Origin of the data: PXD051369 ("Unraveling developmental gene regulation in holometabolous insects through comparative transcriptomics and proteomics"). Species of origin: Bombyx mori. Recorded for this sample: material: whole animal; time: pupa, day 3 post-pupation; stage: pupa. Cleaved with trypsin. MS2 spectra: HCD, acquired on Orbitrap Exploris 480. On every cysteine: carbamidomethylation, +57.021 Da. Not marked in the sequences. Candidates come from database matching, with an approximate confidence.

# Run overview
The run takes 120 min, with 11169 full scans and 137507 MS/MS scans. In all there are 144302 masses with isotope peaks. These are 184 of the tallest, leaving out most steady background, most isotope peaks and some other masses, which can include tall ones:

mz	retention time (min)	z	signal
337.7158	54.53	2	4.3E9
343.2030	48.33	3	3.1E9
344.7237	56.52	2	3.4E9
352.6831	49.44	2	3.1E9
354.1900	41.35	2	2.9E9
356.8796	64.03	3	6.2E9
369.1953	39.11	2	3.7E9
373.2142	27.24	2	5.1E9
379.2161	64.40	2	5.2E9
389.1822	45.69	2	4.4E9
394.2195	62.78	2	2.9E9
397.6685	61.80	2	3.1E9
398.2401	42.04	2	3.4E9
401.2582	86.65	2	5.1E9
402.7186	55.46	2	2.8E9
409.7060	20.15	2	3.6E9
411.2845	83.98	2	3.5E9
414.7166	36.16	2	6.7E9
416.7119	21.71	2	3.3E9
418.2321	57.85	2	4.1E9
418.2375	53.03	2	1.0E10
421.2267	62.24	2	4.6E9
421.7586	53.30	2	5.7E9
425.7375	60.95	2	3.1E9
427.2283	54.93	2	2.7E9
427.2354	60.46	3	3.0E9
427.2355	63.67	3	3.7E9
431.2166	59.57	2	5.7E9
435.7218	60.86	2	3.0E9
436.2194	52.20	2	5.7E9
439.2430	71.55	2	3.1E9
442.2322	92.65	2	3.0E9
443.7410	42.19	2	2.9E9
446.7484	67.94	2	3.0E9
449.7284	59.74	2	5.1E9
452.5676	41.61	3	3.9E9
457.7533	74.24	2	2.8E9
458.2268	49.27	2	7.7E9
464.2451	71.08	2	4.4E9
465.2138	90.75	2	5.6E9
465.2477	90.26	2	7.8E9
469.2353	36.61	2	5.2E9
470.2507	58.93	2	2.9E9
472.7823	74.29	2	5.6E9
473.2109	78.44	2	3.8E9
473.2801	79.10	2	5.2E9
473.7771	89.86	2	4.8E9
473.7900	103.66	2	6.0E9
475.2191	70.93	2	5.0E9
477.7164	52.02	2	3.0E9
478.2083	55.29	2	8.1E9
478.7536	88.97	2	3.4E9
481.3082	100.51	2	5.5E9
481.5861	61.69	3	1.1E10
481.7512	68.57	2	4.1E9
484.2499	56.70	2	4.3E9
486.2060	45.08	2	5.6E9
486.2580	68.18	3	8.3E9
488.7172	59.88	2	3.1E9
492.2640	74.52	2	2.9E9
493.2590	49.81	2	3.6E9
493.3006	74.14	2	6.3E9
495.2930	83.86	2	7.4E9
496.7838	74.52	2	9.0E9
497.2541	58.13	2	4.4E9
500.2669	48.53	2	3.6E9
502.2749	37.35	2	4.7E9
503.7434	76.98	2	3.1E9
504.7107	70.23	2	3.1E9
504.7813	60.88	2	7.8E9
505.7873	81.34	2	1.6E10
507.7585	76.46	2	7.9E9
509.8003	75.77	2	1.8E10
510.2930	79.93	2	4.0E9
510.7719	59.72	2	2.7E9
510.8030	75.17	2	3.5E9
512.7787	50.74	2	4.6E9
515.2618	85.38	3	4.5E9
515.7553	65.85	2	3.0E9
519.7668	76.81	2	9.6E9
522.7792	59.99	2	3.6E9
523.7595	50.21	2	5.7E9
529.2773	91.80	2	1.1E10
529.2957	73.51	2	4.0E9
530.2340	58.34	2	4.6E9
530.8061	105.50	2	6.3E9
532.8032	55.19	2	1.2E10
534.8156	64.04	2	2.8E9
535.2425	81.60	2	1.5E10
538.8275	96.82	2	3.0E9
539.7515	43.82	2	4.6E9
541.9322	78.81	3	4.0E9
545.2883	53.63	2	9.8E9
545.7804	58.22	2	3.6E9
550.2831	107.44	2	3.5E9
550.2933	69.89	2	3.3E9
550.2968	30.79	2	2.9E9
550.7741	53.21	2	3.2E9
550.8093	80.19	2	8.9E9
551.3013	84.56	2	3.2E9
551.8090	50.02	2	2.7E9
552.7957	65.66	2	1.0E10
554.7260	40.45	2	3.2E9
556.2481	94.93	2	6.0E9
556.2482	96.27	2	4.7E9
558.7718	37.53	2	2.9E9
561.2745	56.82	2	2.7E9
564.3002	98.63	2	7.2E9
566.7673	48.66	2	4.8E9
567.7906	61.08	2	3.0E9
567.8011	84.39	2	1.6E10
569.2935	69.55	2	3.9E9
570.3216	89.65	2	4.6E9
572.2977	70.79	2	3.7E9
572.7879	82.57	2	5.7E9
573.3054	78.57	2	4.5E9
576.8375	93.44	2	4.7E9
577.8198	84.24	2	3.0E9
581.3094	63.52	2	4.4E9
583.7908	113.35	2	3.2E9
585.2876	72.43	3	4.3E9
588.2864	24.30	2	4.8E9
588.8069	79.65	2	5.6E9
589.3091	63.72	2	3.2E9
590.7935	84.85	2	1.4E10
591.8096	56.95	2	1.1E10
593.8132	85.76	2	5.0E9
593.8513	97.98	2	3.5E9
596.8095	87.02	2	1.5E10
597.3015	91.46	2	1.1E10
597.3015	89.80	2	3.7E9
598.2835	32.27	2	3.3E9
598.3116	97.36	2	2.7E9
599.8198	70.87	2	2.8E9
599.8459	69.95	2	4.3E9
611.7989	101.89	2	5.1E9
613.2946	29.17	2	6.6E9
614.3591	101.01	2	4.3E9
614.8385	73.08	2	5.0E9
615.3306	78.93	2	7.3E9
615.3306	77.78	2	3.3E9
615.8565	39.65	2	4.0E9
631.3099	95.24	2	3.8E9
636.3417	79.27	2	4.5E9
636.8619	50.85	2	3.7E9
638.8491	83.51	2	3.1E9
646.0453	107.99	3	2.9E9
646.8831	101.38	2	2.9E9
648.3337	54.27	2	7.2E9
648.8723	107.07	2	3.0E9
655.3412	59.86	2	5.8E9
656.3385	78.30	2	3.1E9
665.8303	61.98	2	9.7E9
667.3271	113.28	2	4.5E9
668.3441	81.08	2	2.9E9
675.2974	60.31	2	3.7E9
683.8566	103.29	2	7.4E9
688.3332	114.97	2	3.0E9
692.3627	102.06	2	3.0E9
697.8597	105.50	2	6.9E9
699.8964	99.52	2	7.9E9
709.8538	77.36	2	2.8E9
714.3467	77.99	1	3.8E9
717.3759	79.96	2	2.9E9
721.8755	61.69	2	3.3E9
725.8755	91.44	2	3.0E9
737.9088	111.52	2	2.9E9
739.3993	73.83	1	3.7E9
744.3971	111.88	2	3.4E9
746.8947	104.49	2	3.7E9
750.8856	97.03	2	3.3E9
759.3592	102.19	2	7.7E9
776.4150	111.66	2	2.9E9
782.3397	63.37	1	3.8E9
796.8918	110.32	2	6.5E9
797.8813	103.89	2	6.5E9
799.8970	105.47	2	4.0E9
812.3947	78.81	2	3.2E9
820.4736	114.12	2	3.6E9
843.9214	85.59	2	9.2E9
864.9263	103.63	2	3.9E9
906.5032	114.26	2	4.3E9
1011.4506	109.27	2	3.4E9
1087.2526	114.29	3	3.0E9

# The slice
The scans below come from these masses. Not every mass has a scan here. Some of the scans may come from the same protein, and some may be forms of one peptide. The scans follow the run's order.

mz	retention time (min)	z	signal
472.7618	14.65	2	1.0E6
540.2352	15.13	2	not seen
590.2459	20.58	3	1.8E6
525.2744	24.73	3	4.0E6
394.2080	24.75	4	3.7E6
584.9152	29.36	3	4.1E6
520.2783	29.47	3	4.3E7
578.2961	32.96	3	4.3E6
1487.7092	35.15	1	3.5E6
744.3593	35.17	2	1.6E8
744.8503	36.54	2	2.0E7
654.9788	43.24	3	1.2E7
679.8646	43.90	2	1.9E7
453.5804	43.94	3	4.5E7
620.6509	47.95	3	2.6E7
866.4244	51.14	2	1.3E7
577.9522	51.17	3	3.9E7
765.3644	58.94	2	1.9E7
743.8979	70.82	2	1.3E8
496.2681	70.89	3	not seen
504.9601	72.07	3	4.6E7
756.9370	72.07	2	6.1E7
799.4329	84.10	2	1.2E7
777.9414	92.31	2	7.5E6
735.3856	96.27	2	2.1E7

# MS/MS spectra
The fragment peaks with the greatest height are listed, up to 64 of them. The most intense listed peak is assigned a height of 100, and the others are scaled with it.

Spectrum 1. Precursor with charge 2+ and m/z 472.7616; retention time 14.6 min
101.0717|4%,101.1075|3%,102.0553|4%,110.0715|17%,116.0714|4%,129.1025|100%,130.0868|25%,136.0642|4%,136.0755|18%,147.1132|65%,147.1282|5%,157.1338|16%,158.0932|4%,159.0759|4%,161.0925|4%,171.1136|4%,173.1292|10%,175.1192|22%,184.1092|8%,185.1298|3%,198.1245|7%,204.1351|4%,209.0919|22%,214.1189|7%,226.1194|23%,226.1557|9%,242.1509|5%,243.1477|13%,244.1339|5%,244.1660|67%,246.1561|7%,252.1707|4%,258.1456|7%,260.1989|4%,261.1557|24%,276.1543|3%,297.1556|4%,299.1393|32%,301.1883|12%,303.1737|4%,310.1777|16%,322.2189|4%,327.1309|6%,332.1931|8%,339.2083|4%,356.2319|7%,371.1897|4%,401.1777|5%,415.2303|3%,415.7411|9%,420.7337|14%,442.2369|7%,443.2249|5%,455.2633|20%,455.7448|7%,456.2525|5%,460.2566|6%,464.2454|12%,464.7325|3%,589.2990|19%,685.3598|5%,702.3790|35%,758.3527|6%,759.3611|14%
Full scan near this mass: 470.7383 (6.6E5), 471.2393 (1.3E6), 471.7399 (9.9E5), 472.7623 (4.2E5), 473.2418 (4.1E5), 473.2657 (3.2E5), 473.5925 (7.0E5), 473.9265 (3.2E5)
What each peak is: 101.07: imm Q; 101.11: imm K; 102.06: imm E; 129.10: y1-H2O+; 130.09: y1-NH3+; 147.11: y1+; 226.12: b2-NH3+; 243.15: b2+; 244.13: y2-NH3+; 261.16: y2+; 332.19: y3+; 339.21: b3-NH3+; 356.23: b3+; 415.74: y7++; 443.22: y4-NH3+; 460.26: y4+; 464.25: prec-NH3++; 589.30: y5+; 685.36: y6-NH3+; 702.38: y6+
Possible peptides: {"NKLEQANK": "99%"}
Protein: Tropomyosin-1 (Q1HPU0)

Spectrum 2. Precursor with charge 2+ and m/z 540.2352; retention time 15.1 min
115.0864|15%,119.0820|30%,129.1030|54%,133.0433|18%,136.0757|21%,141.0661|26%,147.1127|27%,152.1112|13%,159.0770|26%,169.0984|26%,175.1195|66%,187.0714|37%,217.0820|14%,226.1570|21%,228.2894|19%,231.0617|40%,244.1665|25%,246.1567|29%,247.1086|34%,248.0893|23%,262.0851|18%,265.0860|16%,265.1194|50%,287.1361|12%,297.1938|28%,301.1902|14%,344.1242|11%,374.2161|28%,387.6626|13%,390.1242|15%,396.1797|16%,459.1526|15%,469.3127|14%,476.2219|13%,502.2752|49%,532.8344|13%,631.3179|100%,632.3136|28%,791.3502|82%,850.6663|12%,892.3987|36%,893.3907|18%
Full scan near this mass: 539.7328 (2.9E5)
What each peak is: 133.04: imm C(cam); 159.08: a2+; 175.12: y1+; 187.07: b2+; 217.08: internal DT; 246.16: y2+; 262.09: internal TC; 374.22: y3+; 387.66: y6-NH3++; 396.18: y6++; 502.28: y4+; 631.32: y5+; 791.35: y6+; 892.40: y7+
Possible peptides: {"ADTCEQQAR picked at isotope +1": "99%"}
Protein: Tropomyosin-1 (Q1HPU0)

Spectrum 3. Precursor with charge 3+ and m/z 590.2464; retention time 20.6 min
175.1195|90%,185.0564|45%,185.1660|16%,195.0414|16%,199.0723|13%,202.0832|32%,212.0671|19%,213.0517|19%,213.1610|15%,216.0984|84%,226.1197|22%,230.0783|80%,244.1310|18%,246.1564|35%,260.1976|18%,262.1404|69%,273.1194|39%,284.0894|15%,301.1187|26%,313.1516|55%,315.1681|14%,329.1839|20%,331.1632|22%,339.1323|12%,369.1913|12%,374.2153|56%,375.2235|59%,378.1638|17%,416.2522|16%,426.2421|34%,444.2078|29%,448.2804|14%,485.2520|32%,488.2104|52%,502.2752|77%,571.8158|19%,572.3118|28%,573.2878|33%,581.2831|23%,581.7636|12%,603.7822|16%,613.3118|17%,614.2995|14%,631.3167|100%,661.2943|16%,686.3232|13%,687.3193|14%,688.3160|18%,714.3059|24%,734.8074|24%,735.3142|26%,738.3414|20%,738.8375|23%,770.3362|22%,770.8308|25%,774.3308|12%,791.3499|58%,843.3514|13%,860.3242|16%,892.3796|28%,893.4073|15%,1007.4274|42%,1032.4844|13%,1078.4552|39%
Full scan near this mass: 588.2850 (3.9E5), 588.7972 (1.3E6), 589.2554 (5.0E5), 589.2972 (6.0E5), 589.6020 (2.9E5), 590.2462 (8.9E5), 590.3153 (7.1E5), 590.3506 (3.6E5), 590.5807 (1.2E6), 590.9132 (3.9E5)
What each peak is: 175.12: y1+; 202.08: a2+; 212.07: b2-H2O+; 213.05: b2-NH3+; 230.08: b2+; 244.13: internal DK; 246.16: y2+; 273.12: a3+; 284.09: b3-NH3+; 301.12: b3+; 315.17: internal DKA; 374.22: y3+; 485.25: y4-NH3+; 502.28: y4+; 603.78: y10++; 613.31: y5-H2O+; 631.32: y5+; 661.29: y11++; 734.81: y12++; 735.31: y12++ iso1; 770.34: y13++; 770.83: y13++ iso1; 774.33: y6-NH3+; 791.35: y6+; 1007.43: y8+; 1078.46: y9+
Possible peptides: {"DNAM[Oxidation]DKADTCEQQAR": "99%"}
Protein: Tropomyosin-1 (Q1HPU0)

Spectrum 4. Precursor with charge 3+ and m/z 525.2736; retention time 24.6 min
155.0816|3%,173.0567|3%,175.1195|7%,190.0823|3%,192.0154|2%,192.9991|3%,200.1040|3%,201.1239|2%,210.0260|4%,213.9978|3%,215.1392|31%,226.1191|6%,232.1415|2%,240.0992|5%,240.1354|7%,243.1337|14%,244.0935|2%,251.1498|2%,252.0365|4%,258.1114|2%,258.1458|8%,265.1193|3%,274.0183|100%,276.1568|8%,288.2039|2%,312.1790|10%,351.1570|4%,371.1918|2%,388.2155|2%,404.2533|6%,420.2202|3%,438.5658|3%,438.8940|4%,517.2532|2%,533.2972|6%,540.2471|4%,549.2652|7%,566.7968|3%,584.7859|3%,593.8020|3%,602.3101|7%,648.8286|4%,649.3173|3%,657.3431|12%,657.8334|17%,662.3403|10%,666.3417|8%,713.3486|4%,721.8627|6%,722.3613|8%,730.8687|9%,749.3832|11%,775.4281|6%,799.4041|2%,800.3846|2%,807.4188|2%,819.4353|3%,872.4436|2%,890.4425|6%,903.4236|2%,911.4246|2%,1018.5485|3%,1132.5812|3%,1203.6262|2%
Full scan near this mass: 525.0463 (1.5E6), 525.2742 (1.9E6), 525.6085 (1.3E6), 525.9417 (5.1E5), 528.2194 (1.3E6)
What each peak is: 200.10: internal QA; 215.14: a2+; 240.10: internal EQ-H2O; 243.13: b2+; 258.11: internal EQ; 258.15: y2-H2O+; 276.16: y2+; 371.19: b3+; 388.22: y6++; 404.25: y3+; 533.30: y4+; 566.80: y9++; 593.80: y10-NH3++; 602.31: y10++; 657.34: y11-H2O++; 657.83: y11-NH3++; 662.34: y5+; 666.34: y11++; 721.86: y12-H2O++; 722.36: y12-NH3++; 730.87: y12++; 775.43: y6+; 799.40: b7+; 872.44: y7-H2O+; 890.44: y7+; 1018.55: y8+; 1132.58: y9+; 1203.63: y10+
Possible peptides: {"LEQANKDLEEKEK": "99%"}
Protein: Tropomyosin-1 (Q1HPU0)

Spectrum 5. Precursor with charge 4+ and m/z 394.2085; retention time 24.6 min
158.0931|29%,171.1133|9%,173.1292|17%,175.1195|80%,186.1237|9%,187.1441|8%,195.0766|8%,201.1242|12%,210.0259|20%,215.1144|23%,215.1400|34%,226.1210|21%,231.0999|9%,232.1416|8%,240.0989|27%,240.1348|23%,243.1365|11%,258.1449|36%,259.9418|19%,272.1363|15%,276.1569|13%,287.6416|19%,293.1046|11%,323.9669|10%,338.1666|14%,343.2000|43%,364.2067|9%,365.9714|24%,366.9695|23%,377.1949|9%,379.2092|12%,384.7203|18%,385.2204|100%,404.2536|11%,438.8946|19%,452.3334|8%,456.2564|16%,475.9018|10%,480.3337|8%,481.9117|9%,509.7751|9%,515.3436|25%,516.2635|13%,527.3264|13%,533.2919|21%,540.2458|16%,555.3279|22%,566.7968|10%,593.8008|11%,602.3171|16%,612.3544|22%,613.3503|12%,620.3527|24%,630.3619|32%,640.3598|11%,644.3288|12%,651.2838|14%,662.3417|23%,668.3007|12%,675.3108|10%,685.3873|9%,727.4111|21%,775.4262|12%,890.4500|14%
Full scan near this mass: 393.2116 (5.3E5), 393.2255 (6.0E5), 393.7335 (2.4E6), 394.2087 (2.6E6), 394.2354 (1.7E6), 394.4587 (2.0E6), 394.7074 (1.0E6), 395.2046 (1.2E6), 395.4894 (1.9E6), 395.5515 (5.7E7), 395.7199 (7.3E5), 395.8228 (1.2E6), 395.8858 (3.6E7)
Same neutral mass as scan 4, at another charge and at about the same time. Recurring here: scan 4's y2+, y3+, y4+, y5+, y6+, y7+, y9++ and y10++.
What each peak is: 215.14: a2+; 243.14: b2+; 258.14: y2-H2O+; 276.16: y2+; 343.20: a3+; 379.21: y6-H2O++; 404.25: y3+; 509.78: y8++; 516.26: y4-NH3+; 533.29: y4+; 566.80: y9++; 593.80: y10-NH3++; 602.32: y10++; 644.33: y5-H2O+; 662.34: y5+; 775.43: y6+; 890.45: y7+
Possible peptides: {"LEQANKDLEEKEK": "99%"}
Protein: Tropomyosin-1 (Q1HPU0)

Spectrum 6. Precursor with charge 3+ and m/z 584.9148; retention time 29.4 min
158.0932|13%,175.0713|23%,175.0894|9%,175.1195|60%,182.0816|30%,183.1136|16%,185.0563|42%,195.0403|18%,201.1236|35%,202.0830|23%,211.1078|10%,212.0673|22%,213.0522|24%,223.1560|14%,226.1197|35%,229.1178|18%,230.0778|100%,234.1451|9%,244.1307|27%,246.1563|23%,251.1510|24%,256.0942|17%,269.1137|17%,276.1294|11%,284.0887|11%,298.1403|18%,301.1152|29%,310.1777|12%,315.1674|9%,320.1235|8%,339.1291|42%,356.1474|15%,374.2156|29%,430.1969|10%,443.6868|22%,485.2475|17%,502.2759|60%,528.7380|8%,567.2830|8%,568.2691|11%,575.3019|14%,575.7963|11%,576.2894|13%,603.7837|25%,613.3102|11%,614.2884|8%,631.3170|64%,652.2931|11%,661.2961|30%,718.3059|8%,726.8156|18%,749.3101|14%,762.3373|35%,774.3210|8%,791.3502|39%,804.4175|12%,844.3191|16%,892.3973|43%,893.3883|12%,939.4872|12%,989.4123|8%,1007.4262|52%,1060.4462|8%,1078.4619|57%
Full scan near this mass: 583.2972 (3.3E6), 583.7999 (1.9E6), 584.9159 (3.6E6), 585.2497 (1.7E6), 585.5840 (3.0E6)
Compared with scan 3, this peptide measures about 15.99 Da lighter. The peaks in common include that scan's y3+, y4+, y5+, y6+, y8+, y9+, y10++ and y11++. Moved by the same mass, divided by the ion's charge: that scan's y12++ to 726.82, y13++ to 762.34.
What each peak is: 158.09: y1-NH3+; 175.12: y1+; 202.08: a2+; 212.07: b2-H2O+; 213.05: b2-NH3+; 230.08: b2+; 244.13: internal DK; 246.16: y2+; 284.09: b3-NH3+; 301.12: b3+; 315.17: internal DKA; 374.22: y3+; 430.20: internal DKAD; 485.25: y4-NH3+; 502.28: y4+; 603.78: y10++; 613.31: y5-H2O+; 614.29: y5-NH3+; 631.32: y5+; 652.29: y11-H2O++; 661.30: y11++; 718.31: y12-NH3++; 726.82: y12++; 762.34: y13++; 774.32: y6-NH3+; 791.35: y6+; 844.32: b8-NH3+; 892.40: y7+; 989.41: y8-H2O+; 1007.43: y8+; 1060.45: y9-H2O+; 1078.46: y9+
Possible peptides: {"DNAMDKADTCEQQAR": "99%"}
Protein: Tropomyosin-1 (Q1HPU0)

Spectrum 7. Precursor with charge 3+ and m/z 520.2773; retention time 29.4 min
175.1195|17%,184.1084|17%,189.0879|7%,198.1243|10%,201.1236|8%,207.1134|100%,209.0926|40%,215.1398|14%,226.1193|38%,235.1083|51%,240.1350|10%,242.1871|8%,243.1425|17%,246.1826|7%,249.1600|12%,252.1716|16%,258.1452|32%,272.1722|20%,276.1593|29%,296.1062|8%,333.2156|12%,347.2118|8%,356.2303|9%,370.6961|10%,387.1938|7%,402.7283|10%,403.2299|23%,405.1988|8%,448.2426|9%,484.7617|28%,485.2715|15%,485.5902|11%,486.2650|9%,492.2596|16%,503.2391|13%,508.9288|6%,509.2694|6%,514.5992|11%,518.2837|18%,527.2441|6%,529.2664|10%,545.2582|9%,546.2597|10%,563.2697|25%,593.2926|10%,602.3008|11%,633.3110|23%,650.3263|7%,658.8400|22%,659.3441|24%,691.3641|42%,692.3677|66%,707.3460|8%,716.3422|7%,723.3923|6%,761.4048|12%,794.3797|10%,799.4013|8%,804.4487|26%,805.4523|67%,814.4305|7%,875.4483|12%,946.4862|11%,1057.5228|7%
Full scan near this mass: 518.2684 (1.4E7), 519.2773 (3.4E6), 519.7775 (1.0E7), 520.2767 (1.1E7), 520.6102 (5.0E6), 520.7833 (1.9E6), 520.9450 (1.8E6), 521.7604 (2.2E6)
Relative to scan 1, the neutral mass is about 614.30 Da heavier. Shared peaks include that scan's b2+ and b3+. Shifted by that mass: scan 1's y1+ to 761.40 (y6+ here), y2+ to 875.45 (y7+ here), y3+ to 946.49 (y8+ here).
What each peak is: 226.12: b2-NH3+; 243.14: b2+; 258.15: y2-H2O+; 276.16: y2+; 356.23: b3+; 405.20: y3+; 485.27: b4+; 514.60: prec-NH3+++; 518.28: y4+; 529.27: y9-NH3++; 593.29: y10-H2O++; 602.30: y10++; 633.31: y5+; 650.33: y11-NH3++; 658.84: y11++; 659.34: y11++ iso1; 761.40: y6+; 875.45: y7+; 946.49: y8+; 1057.52: y9-NH3+
Possible peptides: {"NKLEQANKDLEEK": "99%"}
Protein: Tropomyosin-1 (Q1HPU0)

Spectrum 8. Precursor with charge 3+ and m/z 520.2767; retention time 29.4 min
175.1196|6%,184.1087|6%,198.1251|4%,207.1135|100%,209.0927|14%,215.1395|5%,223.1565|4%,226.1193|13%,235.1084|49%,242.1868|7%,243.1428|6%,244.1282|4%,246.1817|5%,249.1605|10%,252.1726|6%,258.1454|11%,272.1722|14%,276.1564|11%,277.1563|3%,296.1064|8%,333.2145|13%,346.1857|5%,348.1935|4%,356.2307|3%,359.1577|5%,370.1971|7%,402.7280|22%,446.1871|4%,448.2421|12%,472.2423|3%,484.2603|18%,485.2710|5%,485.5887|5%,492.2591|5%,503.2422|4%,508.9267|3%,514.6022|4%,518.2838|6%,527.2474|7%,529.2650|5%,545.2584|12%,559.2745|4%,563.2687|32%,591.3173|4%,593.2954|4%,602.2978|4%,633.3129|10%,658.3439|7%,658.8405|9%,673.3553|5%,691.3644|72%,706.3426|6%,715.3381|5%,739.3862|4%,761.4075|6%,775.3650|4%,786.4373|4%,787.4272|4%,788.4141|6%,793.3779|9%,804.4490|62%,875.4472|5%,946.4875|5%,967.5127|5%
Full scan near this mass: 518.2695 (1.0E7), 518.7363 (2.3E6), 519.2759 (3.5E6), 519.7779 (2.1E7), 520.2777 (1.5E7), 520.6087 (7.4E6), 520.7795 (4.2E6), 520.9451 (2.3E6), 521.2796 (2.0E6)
The same precursor as scan 7 and at about the same time. Shared peaks include scan 7's y2+, y4+, y5+, y6+, y7+, y8+, y10++ and y11++.
What each peak is: 226.12: b2-NH3+; 243.14: b2+; 258.15: y2-H2O+; 276.16: y2+; 356.23: b3+; 485.27: b4+; 514.60: prec-NH3+++; 518.28: y4+; 529.27: y9-NH3++; 593.30: y10-H2O++; 602.30: y10++; 633.31: y5+; 658.84: y11++; 761.41: y6+; 875.45: y7+; 946.49: y8+
Possible peptides: {"NKLEQANKDLEEK": "90%"}
Protein: Tropomyosin-1 (Q1HPU0)

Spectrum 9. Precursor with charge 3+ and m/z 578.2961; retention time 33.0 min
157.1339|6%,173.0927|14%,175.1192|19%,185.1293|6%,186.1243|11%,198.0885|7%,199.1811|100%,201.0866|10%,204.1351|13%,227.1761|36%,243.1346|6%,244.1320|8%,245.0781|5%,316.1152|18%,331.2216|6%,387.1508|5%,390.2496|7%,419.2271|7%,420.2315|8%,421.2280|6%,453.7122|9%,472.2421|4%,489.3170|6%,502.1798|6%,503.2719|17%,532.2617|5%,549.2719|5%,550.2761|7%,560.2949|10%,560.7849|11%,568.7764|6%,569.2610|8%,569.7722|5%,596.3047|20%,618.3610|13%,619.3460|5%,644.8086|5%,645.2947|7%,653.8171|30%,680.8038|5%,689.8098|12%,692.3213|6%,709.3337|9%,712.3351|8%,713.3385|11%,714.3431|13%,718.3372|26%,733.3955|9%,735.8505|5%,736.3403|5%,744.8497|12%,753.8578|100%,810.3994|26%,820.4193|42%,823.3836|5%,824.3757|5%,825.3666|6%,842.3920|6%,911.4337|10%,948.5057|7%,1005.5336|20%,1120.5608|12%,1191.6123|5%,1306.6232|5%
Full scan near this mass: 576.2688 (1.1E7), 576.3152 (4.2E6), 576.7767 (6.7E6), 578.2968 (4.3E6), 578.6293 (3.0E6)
What each peak is: 157.13: internal LA-CO; 173.09: internal AE-CO; 185.13: internal LA; 186.12: internal GK; 199.18: a2+; 201.09: internal AE; 227.18: b2+; 245.08: internal ED; 316.12: internal AED; 387.15: internal AEDA; 390.25: y3+; 489.32: y4+; 503.27: y9++; 560.78: y10++; 596.30: y11++; 618.36: y5+; 644.81: y12-H2O++; 653.82: y12++; 709.33: y13-H2O++; 718.34: y13++; 733.40: y6+; 744.85: y14-H2O++; 753.86: y14++; 810.40: y15++; 820.42: y7+; 948.51: y8+; 1005.53: y9+; 1120.56: y10+; 1191.61: y11+; 1306.62: y12+
Possible peptides: {"LLAEDADGKSDEVSRK": "99%"}
Protein: Tropomyosin-1 (Q1HPU0)

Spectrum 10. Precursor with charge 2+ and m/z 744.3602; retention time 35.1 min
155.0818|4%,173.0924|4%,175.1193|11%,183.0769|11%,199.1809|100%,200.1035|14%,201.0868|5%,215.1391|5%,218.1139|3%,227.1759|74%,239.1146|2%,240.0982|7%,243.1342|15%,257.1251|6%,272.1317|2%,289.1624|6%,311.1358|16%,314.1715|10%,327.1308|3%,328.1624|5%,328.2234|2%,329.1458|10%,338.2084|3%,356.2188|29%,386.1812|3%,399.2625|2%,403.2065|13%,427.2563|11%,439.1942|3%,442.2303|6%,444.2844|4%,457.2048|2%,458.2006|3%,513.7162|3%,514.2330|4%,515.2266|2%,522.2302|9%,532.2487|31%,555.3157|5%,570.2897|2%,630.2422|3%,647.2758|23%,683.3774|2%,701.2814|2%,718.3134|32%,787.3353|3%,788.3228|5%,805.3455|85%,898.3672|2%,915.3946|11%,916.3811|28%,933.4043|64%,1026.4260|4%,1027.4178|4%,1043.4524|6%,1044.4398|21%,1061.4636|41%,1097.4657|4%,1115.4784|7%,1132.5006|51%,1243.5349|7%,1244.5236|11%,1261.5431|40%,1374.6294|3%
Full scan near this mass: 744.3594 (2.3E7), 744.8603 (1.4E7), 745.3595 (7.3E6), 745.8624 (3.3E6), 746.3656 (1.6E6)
What each peak is: 173.09: internal EA-CO; 175.12: y1+; 183.08: internal EA-H2O; 199.18: a2+; 200.10: internal AQ; 201.09: internal EA; 215.14: internal LE-CO; 227.18: b2+; 243.13: internal LE; 257.13: internal QQ; 289.16: y2+; 311.14: internal EAQ-H2O; 314.17: internal LEA; 328.16: internal AQQ; 328.22: a3+; 329.15: internal EAQ; 338.21: b3-H2O+; 356.22: b3+; 386.18: y3-NH3+; 399.26: a4+; 403.21: y3+; 427.26: b4+; 442.23: internal LEAQ; 457.20: internal EAQQ; 458.20: y8-H2O++; 514.23: y4-H2O+; 515.23: y4-NH3+; 522.23: y9-H2O++; 532.25: y4+; 555.32: b5+; 647.28: y5+; 683.38: b6+; 701.28: y6-NH3+; 718.31: y6+; 787.34: y7-H2O+; 788.32: y7-NH3+; 805.35: y7+; 915.39: y8-H2O+; 916.38: y8-NH3+; 933.40: y8+; 1043.45: y9-H2O+; 1044.44: y9-NH3+; 1061.46: y9+; 1115.48: y10-NH3+; 1132.50: y10+; 1243.53: y11-H2O+; 1244.52: y11-NH3+; 1261.54: y11+; 1374.63: y12+
Possible peptides: {"LLEAQQSADENNR": "99%"}
Protein: Tropomyosin-1 (Q1HPU0)

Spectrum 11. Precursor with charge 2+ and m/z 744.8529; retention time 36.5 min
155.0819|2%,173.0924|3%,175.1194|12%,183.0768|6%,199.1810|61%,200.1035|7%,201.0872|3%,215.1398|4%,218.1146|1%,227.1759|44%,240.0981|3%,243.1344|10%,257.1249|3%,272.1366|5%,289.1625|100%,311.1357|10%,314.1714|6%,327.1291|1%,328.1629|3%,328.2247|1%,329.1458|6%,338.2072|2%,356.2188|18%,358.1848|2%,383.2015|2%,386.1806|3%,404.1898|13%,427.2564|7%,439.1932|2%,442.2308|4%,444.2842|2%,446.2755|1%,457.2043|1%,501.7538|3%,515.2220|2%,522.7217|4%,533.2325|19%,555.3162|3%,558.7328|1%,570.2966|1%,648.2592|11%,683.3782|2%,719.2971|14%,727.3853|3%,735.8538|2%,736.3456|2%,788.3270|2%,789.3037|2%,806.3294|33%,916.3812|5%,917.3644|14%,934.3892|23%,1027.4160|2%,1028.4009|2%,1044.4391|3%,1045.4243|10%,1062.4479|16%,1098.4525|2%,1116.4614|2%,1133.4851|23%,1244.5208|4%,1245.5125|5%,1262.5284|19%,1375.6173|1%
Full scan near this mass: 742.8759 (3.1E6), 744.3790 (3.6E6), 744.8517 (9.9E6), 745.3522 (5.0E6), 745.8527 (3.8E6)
Compared with scan 10, this peptide measures about 0.99 Da heavier. The peaks in common include that scan's b2+, b3+, b4+, b5+, b6+, y1+ and y2+. Moved by the same mass: scan 10's y3+ to 404.19, y4+ to 533.23, y5+ to 648.26, y6+ to 719.30, y7+ to 806.33.
What each peak is: 173.09: internal EA-CO; 175.12: y1+; 183.08: internal EA-H2O; 199.18: a2+; 200.10: internal AQ; 201.09: internal EA; 215.14: internal LE-CO; 227.18: b2+; 243.13: internal LE; 257.12: internal QQ; 272.14: y2-NH3+; 289.16: y2+; 311.14: internal EAQ-H2O; 314.17: internal LEA; 328.16: internal AQQ; 328.22: a3+; 329.15: internal EAQ; 338.21: b3-H2O+; 356.22: b3+; 386.18: y3-H2O+; 404.19: y3+; 427.26: b4+; 442.23: internal LEAQ; 457.20: internal EAQQ; 515.22: y4-H2O+; 522.72: y9-H2O++; 533.23: y4+; 555.32: b5+; 558.73: y10-NH3++; 648.26: y5+; 683.38: b6+; 719.30: y6+; 736.35: prec-NH3++; 789.30: y7-NH3+; 806.33: y7+; 916.38: y8-H2O+; 917.36: y8-NH3+; 934.39: y8+; 1044.44: y9-H2O+; 1045.42: y9-NH3+; 1062.45: y9+; 1116.46: y10-NH3+; 1133.49: y10+; 1244.52: y11-H2O+; 1262.53: y11+; 1375.62: y12+
Possible peptides: {"LLEAQQSADEN[Deamidated]NR": "99%"}
Protein: Tropomyosin-1 (Q1HPU0)

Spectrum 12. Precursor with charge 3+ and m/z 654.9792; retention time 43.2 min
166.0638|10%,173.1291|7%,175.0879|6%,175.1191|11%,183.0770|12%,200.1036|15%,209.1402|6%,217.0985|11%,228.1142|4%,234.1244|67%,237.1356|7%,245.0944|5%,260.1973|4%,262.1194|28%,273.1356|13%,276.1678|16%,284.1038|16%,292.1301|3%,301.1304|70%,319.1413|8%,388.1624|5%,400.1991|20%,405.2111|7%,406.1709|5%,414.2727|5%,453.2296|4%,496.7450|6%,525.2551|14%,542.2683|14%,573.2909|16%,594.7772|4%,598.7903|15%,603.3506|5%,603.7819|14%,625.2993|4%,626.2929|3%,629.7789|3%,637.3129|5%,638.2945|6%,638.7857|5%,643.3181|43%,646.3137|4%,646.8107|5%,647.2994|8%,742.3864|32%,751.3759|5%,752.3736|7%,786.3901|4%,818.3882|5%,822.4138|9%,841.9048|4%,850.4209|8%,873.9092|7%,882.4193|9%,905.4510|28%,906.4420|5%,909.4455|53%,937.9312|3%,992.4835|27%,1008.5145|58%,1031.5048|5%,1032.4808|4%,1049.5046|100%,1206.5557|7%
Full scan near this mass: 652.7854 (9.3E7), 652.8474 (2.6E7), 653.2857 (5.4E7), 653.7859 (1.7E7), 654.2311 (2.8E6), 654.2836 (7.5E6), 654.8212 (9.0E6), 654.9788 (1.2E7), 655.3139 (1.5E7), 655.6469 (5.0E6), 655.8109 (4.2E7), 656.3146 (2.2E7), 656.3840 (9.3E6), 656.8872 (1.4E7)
What each peak is: 183.08: b2-NH3+; 200.10: b2+; 260.20: y2+; 603.35: y5+; 786.39: y13-CH4SO++; 818.39: y13++; 850.42: y14-CH4SO++; 873.91: y14-NH3++; 882.42: y14++; 937.93: y15-NH3++
Possible peptides: {"AQQDEERM[Oxidation]DQLTNQLK": "90%"}
Protein: Tropomyosin-1 (Q1HPU0)

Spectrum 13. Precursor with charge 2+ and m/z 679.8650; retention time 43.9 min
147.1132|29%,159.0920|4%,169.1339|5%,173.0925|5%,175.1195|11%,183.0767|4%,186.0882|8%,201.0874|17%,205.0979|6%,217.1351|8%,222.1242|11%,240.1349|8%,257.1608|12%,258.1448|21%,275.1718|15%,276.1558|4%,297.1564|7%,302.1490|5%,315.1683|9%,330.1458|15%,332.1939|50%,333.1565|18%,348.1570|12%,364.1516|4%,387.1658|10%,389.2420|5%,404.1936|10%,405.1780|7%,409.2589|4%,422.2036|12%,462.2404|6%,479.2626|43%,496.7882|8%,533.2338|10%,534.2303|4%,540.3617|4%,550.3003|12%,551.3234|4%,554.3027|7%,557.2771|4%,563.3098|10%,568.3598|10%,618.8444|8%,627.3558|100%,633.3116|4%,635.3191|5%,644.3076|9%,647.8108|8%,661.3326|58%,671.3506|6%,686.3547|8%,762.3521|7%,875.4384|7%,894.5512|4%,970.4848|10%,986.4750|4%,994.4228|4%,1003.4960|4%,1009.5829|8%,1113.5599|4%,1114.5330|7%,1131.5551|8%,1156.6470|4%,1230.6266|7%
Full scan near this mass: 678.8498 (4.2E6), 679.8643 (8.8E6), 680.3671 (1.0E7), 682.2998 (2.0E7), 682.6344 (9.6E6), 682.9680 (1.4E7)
What each peak is: 147.11: y1+; 258.14: y2-H2O+; 276.16: y2+; 389.24: y3+; 557.28: y9-H2O++; 633.31: y5+; 671.35: prec-NH3++; 762.35: y6+; 875.44: y7+; 970.48: b8+; 986.48: y8-NH3+; 1003.50: y8+; 1114.53: y9-NH3+; 1131.56: y9+; 1230.63: y10+
Possible peptides: {"KVQQIEEDLEK": "99%"}
Protein: Tropomyosin-1 (Q1HPU0)

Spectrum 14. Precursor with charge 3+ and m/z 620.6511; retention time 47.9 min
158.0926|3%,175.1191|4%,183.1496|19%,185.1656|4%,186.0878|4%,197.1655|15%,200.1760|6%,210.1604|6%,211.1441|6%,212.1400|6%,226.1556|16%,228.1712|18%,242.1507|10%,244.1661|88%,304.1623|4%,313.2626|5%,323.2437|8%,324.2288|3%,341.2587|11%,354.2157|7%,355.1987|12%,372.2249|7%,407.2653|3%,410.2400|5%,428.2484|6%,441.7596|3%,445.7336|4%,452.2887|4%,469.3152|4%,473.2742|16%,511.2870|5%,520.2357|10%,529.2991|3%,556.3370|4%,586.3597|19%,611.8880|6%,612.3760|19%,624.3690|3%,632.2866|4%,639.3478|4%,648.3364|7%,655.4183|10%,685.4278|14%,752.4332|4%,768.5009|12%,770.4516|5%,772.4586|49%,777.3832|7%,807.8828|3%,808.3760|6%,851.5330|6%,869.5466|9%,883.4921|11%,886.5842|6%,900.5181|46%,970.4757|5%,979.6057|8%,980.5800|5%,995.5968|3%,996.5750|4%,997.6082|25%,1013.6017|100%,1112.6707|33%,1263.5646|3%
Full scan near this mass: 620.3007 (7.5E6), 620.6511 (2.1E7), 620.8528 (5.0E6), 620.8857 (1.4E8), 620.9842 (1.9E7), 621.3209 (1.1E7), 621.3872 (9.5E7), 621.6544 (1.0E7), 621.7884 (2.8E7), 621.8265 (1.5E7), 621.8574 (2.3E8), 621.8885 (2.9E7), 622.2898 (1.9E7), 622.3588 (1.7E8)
Compared with scan 13, the neutral mass is about 501.22 Da heavier. The peaks in common include scan 13's b8+. Moved by the same mass: scan 13's y1+ to 648.34 (y5+ here), y2+ to 777.38 (y6+ here), y6+ to 1263.56 (y10+ here).
What each peak is: 158.09: y1-NH3+; 175.12: y1+; 200.18: a2+; 210.16: b2-H2O+; 211.14: b2-NH3+; 228.17: b2+; 304.16: y2+; 355.20: b6-NH3++; 445.73: y7++; 520.24: y4+; 632.29: y10++; 648.34: y5+; 777.38: y6+; 807.88: y13-H2O++; 808.38: y13-NH3++; 970.48: b8+; 1263.56: y10+
Possible peptides: {"KVQQIEEDLEKSEER": "85%"}
Protein: Tropomyosin-1 (Q1HPU0)
Looks chimeric with: KVLQSVLTQPK (2+, m/z 620.89): 244.17: y2+; 372.22: y3+; 469.32: b4+; 473.27: y4+; 586.36: y5+; 655.42: b6+; 685.43: y6+; 768.50: b7+; 772.46: y7+; 869.55: b8+; 900.52: y8+; 997.61: b9+; 1013.60: y9+; 1112.67: y10+

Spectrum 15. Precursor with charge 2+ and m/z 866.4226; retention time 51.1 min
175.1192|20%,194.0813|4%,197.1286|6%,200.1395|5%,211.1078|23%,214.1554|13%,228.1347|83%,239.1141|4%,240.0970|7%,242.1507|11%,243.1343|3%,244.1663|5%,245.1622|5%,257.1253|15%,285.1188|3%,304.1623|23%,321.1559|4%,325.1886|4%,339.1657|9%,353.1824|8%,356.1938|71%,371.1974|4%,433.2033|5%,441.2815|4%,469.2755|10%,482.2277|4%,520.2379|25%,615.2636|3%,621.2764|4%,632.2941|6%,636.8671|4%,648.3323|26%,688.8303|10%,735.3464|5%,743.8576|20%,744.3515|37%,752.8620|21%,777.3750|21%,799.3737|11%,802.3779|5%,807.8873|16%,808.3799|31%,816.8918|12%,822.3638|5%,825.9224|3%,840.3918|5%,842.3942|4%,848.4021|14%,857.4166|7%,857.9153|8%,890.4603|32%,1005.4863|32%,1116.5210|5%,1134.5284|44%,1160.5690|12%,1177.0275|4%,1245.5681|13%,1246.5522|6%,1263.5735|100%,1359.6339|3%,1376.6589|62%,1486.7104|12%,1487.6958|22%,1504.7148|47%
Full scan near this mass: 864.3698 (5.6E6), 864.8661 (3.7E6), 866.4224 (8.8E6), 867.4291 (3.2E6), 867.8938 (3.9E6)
Compared with scan 14, the neutral mass is about 128.10 Da lighter. Recurring here: that scan's y1+, y2+, y4+, y5+, y6+, y10+ and y10++. Shifted by that mass: scan 14's b8+ to 842.39 (b7+ here).
What each peak is: 175.12: y1+; 200.14: a2+; 211.11: b2-NH3+; 214.16: internal QI-CO; 228.13: b2+; 242.15: internal QI; 243.13: internal IE; 257.13: internal QQ; 304.16: y2+; 339.17: b3-NH3+; 356.19: b3+; 433.20: y3+; 441.28: a4+; 469.28: b4+; 520.24: y4+; 632.29: y10++; 648.33: y5+; 688.83: y11++; 743.86: y12-H2O++; 744.35: y12-NH3++; 752.86: y12++; 777.38: y6+; 807.89: y13-H2O++; 808.38: y13-NH3++; 816.89: y13++; 842.39: b7+; 857.42: prec-H2O++; 857.92: prec-NH3++; 890.46: y7+; 1005.49: y8+; 1116.52: y9-H2O+; 1134.53: y9+; 1245.57: y10-H2O+; 1246.55: y10-NH3+; 1263.57: y10+; 1359.63: y11-NH3+; 1376.66: y11+; 1486.71: y12-H2O+; 1487.70: y12-NH3+; 1504.71: y12+
Possible peptides: {"VQQIEEDLEKSEER": "99%"}
Protein: Tropomyosin-1 (Q1HPU0)

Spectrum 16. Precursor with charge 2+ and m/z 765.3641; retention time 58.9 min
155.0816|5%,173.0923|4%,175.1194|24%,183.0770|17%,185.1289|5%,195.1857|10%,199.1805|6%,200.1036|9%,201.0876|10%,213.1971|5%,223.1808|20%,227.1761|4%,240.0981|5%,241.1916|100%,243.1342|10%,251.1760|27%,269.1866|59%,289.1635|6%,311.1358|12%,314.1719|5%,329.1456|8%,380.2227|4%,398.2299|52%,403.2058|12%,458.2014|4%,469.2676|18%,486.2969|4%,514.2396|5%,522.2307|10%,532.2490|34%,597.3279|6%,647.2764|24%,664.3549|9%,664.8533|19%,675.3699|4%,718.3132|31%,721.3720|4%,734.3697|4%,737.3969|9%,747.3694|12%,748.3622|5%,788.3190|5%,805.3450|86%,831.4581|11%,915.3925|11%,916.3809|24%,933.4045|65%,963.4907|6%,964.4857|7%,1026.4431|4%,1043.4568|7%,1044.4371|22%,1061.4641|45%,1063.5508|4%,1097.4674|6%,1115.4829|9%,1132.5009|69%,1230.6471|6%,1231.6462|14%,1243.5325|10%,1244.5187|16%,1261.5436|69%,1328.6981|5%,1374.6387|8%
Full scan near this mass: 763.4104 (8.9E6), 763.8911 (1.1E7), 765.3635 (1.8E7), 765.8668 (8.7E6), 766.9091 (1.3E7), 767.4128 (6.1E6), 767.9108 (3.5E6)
Against scan 10, the neutral mass is about 42.01 Da heavier. Recurring here: scan 10's y5+, y6+, y7+, y8+, y9+, y10+, y11+ and y12+. Moved by the same mass: scan 10's b2+ to 269.19, b3+ to 398.23, b4+ to 469.27, b5+ to 597.33.
What each peak is: 173.09: internal EA-CO; 175.12: y1+; 183.08: internal EA-H2O; 200.10: internal AQ; 201.09: internal EA; 241.19: a2+; 243.13: internal LE; 251.18: b2-H2O+; 269.19: b2+; 289.16: y2+; 311.14: internal EAQ-H2O; 314.17: internal LEA; 329.15: internal EAQ; 380.22: b3-H2O+; 398.23: b3+; 403.21: y3+; 458.20: y8-H2O++; 469.27: b4+; 514.24: y4-H2O+; 522.23: y9-H2O++; 532.25: y4+; 597.33: b5+; 647.28: y5+; 718.31: y6+; 788.32: y7-NH3+; 805.35: y7+; 915.39: y8-H2O+; 916.38: y8-NH3+; 933.40: y8+; 1043.46: y9-H2O+; 1044.44: y9-NH3+; 1061.46: y9+; 1115.48: y10-NH3+; 1132.50: y10+; 1243.53: y11-H2O+; 1244.52: y11-NH3+; 1261.54: y11+; 1374.64: y12+
Possible peptides: {"[Acetyl]-LLEAQQSADENNR": "75%"}
Protein: Tropomyosin-1 (Q1HPU0), if the peptide is right

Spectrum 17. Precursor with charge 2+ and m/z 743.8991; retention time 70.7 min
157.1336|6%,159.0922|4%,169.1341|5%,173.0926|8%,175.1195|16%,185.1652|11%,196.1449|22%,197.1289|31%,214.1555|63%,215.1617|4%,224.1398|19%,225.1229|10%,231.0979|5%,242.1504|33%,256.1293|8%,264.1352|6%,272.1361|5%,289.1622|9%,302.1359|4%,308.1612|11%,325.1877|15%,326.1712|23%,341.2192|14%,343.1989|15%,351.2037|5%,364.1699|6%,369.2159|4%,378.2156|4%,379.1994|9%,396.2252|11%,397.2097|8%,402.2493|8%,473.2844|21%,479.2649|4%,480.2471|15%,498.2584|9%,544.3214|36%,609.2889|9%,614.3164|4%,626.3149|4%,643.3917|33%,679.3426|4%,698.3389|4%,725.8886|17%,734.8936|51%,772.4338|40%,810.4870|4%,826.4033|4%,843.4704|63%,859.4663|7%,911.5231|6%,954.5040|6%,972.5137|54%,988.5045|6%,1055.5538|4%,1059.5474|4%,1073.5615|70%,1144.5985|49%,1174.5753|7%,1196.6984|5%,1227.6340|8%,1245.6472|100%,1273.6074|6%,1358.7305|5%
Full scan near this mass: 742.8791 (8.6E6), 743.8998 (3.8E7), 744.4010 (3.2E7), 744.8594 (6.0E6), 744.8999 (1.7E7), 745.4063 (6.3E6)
What each peak is: 173.09: internal TA; 175.12: y1+; 214.16: a2+; 224.14: b2-H2O+; 225.12: b2-NH3+; 231.10: internal TE; 242.15: b2+; 272.14: y2-NH3+; 289.16: y2+; 302.14: internal ATE; 325.19: b3-H2O+; 326.17: b3-NH3+; 343.20: b3+; 396.23: b4-H2O+; 397.21: b4-NH3+; 402.25: y3+; 473.28: y4+; 498.26: b5-NH3+; 544.32: y5+; 614.32: y12-H2O++; 626.31: b6-H2O+; 643.39: y6+; 698.34: b7-NH3+; 734.89: prec-H2O++; 772.43: y7+; 826.40: b8-H2O+; 843.47: y8+; 954.50: y9-H2O+; 972.51: y9+; 1055.55: y10-H2O+; 1073.56: y10+; 1144.60: y11+; 1227.63: y12-H2O+; 1245.65: y12+; 1358.73: y13+
Possible peptides: {"QLTATEAEVAALNR": "99%"}
Protein: Tropomyosin-1 (Q1HPU0)

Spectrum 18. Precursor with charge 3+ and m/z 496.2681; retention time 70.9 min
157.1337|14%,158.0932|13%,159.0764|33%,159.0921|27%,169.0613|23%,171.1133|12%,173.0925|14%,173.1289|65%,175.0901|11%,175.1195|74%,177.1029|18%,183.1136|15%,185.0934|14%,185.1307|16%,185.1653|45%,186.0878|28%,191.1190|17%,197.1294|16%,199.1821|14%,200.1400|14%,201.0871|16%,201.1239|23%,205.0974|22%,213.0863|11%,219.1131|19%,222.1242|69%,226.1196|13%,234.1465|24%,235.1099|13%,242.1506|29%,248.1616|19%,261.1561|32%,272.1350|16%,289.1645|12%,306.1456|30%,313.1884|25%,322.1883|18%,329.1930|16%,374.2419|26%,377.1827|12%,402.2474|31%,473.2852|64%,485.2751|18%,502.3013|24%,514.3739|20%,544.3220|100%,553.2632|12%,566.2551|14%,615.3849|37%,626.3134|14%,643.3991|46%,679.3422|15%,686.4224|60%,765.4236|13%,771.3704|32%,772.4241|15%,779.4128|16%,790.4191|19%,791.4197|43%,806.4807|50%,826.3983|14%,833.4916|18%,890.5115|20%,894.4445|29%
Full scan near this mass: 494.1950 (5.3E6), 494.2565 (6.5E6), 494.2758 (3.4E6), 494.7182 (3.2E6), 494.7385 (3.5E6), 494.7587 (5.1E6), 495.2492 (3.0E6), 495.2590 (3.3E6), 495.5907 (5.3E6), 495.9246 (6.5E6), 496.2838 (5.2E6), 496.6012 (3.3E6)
The same neutral mass as scan 17, in a different charge state and at about the same time. Recurring here: that scan's b2+, y1+, y2+, y3+, y4+ and y5+.
What each peak is: 158.09: y1-NH3+; 175.12: y1+; 242.15: b2+; 272.14: y2-NH3+; 289.16: y2+; 402.25: y3+; 473.29: y4+; 544.32: y5+; 626.31: b6-H2O+; 826.40: b8-H2O+
Possible peptides: {"QLTATEAEVAALNR": "99%"}
Protein: Tropomyosin-1 (Q1HPU0)

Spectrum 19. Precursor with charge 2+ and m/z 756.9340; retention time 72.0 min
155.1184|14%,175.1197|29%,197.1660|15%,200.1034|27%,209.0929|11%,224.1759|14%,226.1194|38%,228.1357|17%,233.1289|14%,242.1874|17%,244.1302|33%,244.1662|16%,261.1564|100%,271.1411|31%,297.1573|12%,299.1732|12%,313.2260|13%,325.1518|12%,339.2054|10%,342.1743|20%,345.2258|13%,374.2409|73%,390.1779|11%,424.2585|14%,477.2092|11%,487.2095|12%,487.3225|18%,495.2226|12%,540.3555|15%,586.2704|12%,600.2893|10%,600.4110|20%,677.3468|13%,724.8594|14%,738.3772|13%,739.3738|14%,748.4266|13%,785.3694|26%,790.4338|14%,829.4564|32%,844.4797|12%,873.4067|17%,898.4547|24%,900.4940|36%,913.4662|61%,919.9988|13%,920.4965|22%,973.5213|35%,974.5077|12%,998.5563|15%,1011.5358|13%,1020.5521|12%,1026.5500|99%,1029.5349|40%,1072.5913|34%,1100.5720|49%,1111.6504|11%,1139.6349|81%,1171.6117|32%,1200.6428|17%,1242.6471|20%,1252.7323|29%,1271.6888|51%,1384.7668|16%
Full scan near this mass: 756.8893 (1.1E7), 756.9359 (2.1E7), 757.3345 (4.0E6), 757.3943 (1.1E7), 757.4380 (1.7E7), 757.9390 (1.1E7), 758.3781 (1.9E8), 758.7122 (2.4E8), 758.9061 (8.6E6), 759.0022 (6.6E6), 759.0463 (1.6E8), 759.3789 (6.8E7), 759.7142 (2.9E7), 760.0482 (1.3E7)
What each peak is: 200.10: internal AQ; 224.18: b2-H2O+; 228.14: internal QV; 242.19: b2+; 244.13: y2-NH3+; 261.16: y2+; 299.17: internal AQV; 313.23: b3+; 374.24: y3+; 424.26: b4-NH3+; 487.32: y4+; 540.36: b5+; 600.41: y5+; 748.43: prec-NH3++; 844.48: y7+; 913.47: b8+; 973.52: y8+; 998.56: a9+; 1026.55: b9+; 1072.59: y9+; 1139.63: b10+; 1200.64: y10+; 1271.69: y11+; 1384.77: y12+
Possible peptides: {"KLAQVEEDLILNK": "99%"}
Protein: Tropomyosin-1 (Q1HPU0)
Looks chimeric with: AAQAAAEAAGAAAEALR (2+, m/z 756.89): 175.12: y1+; 271.14: b3+; 829.46: y9+; 900.49: y10+; 1029.53: y11+; 1100.57: y12+; 1171.61: y13+; 1242.65: y14+

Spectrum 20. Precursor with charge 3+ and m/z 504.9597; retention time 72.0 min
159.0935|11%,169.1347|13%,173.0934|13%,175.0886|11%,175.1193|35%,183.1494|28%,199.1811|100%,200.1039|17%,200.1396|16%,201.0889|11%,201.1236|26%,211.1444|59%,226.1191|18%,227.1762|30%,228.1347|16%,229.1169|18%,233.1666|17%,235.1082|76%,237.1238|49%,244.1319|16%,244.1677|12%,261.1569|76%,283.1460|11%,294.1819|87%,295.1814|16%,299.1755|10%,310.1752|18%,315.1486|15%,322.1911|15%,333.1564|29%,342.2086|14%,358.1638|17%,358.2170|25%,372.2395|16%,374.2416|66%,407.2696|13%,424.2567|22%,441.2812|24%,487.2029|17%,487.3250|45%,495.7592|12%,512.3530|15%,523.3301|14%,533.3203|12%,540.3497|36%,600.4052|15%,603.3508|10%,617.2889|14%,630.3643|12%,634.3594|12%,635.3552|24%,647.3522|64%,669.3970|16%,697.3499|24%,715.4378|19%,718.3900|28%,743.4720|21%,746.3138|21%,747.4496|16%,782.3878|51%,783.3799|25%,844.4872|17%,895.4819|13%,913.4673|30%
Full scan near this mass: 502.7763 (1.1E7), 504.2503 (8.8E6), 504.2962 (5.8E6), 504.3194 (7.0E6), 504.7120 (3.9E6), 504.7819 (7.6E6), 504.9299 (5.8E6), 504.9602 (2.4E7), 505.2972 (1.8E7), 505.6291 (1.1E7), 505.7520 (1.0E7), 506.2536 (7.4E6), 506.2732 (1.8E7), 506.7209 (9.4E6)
The same neutral mass as scan 19, at another charge and at about the same time. Shared peaks include scan 19's b5+, b8+, y2+, y3+, y4+, y5+ and y7+.
What each peak is: 244.13: y2-NH3+; 244.17: y4++; 261.16: y2+; 358.16: internal VEE; 358.22: y6++; 374.24: y3+; 424.26: b4-NH3+; 441.28: b4+; 487.20: internal EEDL; 487.33: y4+; 523.33: b5-NH3+; 540.35: b5+; 600.41: y5+; 669.40: b6+; 715.44: y6+; 844.49: y7+; 913.47: b8+
Possible peptides: {"KLAQVEEDLILNK": "99%"}
Protein: Tropomyosin-1 (Q1HPU0)

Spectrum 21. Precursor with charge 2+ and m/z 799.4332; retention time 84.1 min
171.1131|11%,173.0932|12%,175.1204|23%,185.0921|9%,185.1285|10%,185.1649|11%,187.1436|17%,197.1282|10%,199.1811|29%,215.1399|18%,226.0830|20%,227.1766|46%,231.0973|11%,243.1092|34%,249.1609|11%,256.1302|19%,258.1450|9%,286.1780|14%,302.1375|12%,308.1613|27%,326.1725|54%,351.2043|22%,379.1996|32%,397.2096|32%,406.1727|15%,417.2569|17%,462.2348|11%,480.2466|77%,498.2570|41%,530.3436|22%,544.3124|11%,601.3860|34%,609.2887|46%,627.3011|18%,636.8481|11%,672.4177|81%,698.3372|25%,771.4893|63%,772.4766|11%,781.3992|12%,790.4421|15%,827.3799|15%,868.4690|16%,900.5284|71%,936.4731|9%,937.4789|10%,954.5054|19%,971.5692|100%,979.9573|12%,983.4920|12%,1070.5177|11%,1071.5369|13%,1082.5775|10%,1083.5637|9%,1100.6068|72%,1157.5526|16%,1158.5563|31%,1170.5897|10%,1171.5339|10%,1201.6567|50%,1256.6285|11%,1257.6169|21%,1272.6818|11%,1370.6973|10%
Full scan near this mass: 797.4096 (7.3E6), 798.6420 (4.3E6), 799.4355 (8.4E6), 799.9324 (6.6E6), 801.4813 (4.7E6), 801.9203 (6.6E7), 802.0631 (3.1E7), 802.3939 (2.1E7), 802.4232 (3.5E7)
What each peak is: 171.11: internal VA; 173.09: internal TA; 185.13: internal AL; 187.14: internal LT-CO; 197.13: a2+; 215.14: internal LT; 231.10: internal TE; 286.18: internal LTA; 302.14: internal ATE; 308.16: b3-H2O+; 326.17: b3+; 379.20: b4-H2O+; 397.21: b4+; 417.26: y3+; 480.25: b5-H2O+; 498.26: b5+; 530.34: y4+; 601.39: y5+; 609.29: b6-H2O+; 627.30: b6+; 636.85: y12++; 672.42: y6+; 698.34: b7+; 771.49: y7+; 827.38: b8+; 900.53: y8+; 971.57: y9+; 1100.61: y10+; 1201.66: y11+; 1272.68: y12+
Possible peptides: {"[Gln->pyro-Glu]-QLTATEAEVAALNRK": "99%"}
Protein: Tropomyosin-1 (Q1HPU0)

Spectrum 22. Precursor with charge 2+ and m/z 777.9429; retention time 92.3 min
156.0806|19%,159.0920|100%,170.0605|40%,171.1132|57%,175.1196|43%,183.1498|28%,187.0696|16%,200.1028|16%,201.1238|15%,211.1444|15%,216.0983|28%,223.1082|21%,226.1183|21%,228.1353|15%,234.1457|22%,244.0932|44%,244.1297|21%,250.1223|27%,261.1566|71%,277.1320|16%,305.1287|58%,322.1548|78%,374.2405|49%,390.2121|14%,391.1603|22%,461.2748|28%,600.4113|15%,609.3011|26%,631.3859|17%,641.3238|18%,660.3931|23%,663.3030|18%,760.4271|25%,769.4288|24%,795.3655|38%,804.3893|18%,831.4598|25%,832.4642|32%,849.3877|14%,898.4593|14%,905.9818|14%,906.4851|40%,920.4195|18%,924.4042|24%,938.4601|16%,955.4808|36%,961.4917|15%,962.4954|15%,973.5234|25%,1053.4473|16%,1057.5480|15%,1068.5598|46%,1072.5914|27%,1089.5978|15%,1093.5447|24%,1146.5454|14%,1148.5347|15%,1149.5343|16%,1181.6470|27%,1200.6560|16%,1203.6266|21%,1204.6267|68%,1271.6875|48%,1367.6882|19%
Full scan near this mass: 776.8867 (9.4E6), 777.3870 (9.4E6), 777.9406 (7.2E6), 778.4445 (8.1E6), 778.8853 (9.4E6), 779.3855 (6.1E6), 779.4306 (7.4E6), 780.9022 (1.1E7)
Compared with scan 20, this peptide measures about 42.01 Da heavier. Recurring here: scan 20's y2+, y3+ and y5+. Moved by the same mass: scan 20's b8+ to 955.48.
What each peak is: 171.11: b1+; 244.13: y2-NH3+; 261.16: y2+; 374.24: y3+; 600.41: y5+; 769.43: prec-NH3++; 955.48: b8+; 973.52: y8+; 1068.56: b9+; 1072.59: y9+; 1181.65: b10+; 1200.66: y10+; 1271.69: y11+
Possible peptides: {"[Acetyl]-KLAQVEEDLILNK": "80%"}
Protein: Tropomyosin-1 (Q1HPU0), if the peptide is right

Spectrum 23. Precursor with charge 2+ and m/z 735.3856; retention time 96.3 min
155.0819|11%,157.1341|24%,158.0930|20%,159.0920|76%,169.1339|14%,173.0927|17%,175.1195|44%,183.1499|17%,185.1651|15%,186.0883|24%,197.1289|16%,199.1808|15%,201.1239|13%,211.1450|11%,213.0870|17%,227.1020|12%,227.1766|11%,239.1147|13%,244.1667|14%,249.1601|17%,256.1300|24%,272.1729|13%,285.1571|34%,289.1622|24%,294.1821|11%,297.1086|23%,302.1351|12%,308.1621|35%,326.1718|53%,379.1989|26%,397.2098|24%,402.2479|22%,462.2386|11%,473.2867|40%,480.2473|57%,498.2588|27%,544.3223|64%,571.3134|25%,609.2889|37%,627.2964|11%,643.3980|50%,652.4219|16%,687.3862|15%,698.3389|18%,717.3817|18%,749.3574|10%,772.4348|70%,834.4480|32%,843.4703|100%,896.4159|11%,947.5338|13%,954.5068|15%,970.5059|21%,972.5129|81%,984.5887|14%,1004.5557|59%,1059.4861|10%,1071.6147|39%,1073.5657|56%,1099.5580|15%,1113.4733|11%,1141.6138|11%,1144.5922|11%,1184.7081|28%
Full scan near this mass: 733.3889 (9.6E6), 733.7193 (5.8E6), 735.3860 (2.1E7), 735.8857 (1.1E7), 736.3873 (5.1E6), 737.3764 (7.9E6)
Relative to scan 18, the neutral mass is about 17.03 Da lighter. Recurring here: that scan's y1+, y2+, y3+, y4+ and y5+.
What each peak is: 155.08: internal TA-H2O; 158.09: y1-NH3+; 173.09: internal TA; 175.12: y1+; 197.13: a2+; 289.16: y2+; 302.14: internal ATE; 308.16: b3-H2O+; 326.17: b3+; 379.20: b4-H2O+; 397.21: b4+; 402.25: y3+; 473.29: y4+; 480.25: b5-H2O+; 498.26: b5+; 544.32: y5+; 609.29: b6-H2O+; 627.30: b6+; 643.40: y6+; 698.34: b7+; 772.43: y7+; 843.47: y8+; 954.51: y9-H2O+; 972.51: y9+; 1073.57: y10+; 1144.59: y11+
Possible peptides: {"[Gln->pyro-Glu]-QLTATEAEVAALNR": "99%"}
Protein: Tropomyosin-1 (Q1HPU0)

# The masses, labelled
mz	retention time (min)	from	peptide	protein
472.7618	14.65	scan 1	NKLEQANK	Tropomyosin-1 (Q1HPU0)
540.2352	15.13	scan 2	ADTCEQQAR picked at isotope +1	Tropomyosin-1 (Q1HPU0)
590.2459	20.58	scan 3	DNAM[Oxidation]DKADTCEQQAR	Tropomyosin-1 (Q1HPU0)
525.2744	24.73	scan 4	LEQANKDLEEKEK	Tropomyosin-1 (Q1HPU0)
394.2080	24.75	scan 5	LEQANKDLEEKEK	Tropomyosin-1 (Q1HPU0)
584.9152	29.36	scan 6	DNAMDKADTCEQQAR	Tropomyosin-1 (Q1HPU0)
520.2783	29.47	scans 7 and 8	NKLEQANKDLEEK	Tropomyosin-1 (Q1HPU0)
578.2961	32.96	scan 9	LLAEDADGKSDEVSRK	Tropomyosin-1 (Q1HPU0)
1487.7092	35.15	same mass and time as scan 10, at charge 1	LLEAQQSADENNR	Tropomyosin-1 (Q1HPU0)
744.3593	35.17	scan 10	LLEAQQSADENNR	Tropomyosin-1 (Q1HPU0)
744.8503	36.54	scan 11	LLEAQQSADEN[Deamidated]NR	Tropomyosin-1 (Q1HPU0)
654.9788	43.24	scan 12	AQQDEERM[Oxidation]DQLTNQLK	Tropomyosin-1 (Q1HPU0)
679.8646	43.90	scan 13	KVQQIEEDLEK	Tropomyosin-1 (Q1HPU0)
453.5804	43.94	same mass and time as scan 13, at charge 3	KVQQIEEDLEK	Tropomyosin-1 (Q1HPU0)
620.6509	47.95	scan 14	KVQQIEEDLEKSEER	Tropomyosin-1 (Q1HPU0)
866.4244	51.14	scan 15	VQQIEEDLEKSEER	Tropomyosin-1 (Q1HPU0)
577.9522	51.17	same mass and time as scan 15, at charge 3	VQQIEEDLEKSEER	Tropomyosin-1 (Q1HPU0)
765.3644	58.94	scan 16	[Acetyl]-LLEAQQSADENNR (uncertain)	Tropomyosin-1 (Q1HPU0), if the peptide is right
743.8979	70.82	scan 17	QLTATEAEVAALNR	Tropomyosin-1 (Q1HPU0)
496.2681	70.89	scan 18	QLTATEAEVAALNR	Tropomyosin-1 (Q1HPU0)
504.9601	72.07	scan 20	KLAQVEEDLILNK	Tropomyosin-1 (Q1HPU0)
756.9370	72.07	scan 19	KLAQVEEDLILNK	Tropomyosin-1 (Q1HPU0)
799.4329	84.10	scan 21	[Gln->pyro-Glu]-QLTATEAEVAALNRK	Tropomyosin-1 (Q1HPU0)
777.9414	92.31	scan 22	[Acetyl]-KLAQVEEDLILNK (uncertain)	Tropomyosin-1 (Q1HPU0), if the peptide is right
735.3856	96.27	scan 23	[Gln->pyro-Glu]-QLTATEAEVAALNR	Tropomyosin-1 (Q1HPU0)

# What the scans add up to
- Scans 1, 2, 3, 4, 5, 6, 7, 8, 9, 10, 11, 12, 13, 14, 15, 17, 18, 19, 20, 21 and 23: 14 peptides of Tropomyosin-1 (Q1HPU0). These scans cover residues 16-30, 49-105, 113-125, 134-149 and 153-168 of its 284 residues. Scans 16 and 22 may belong here too.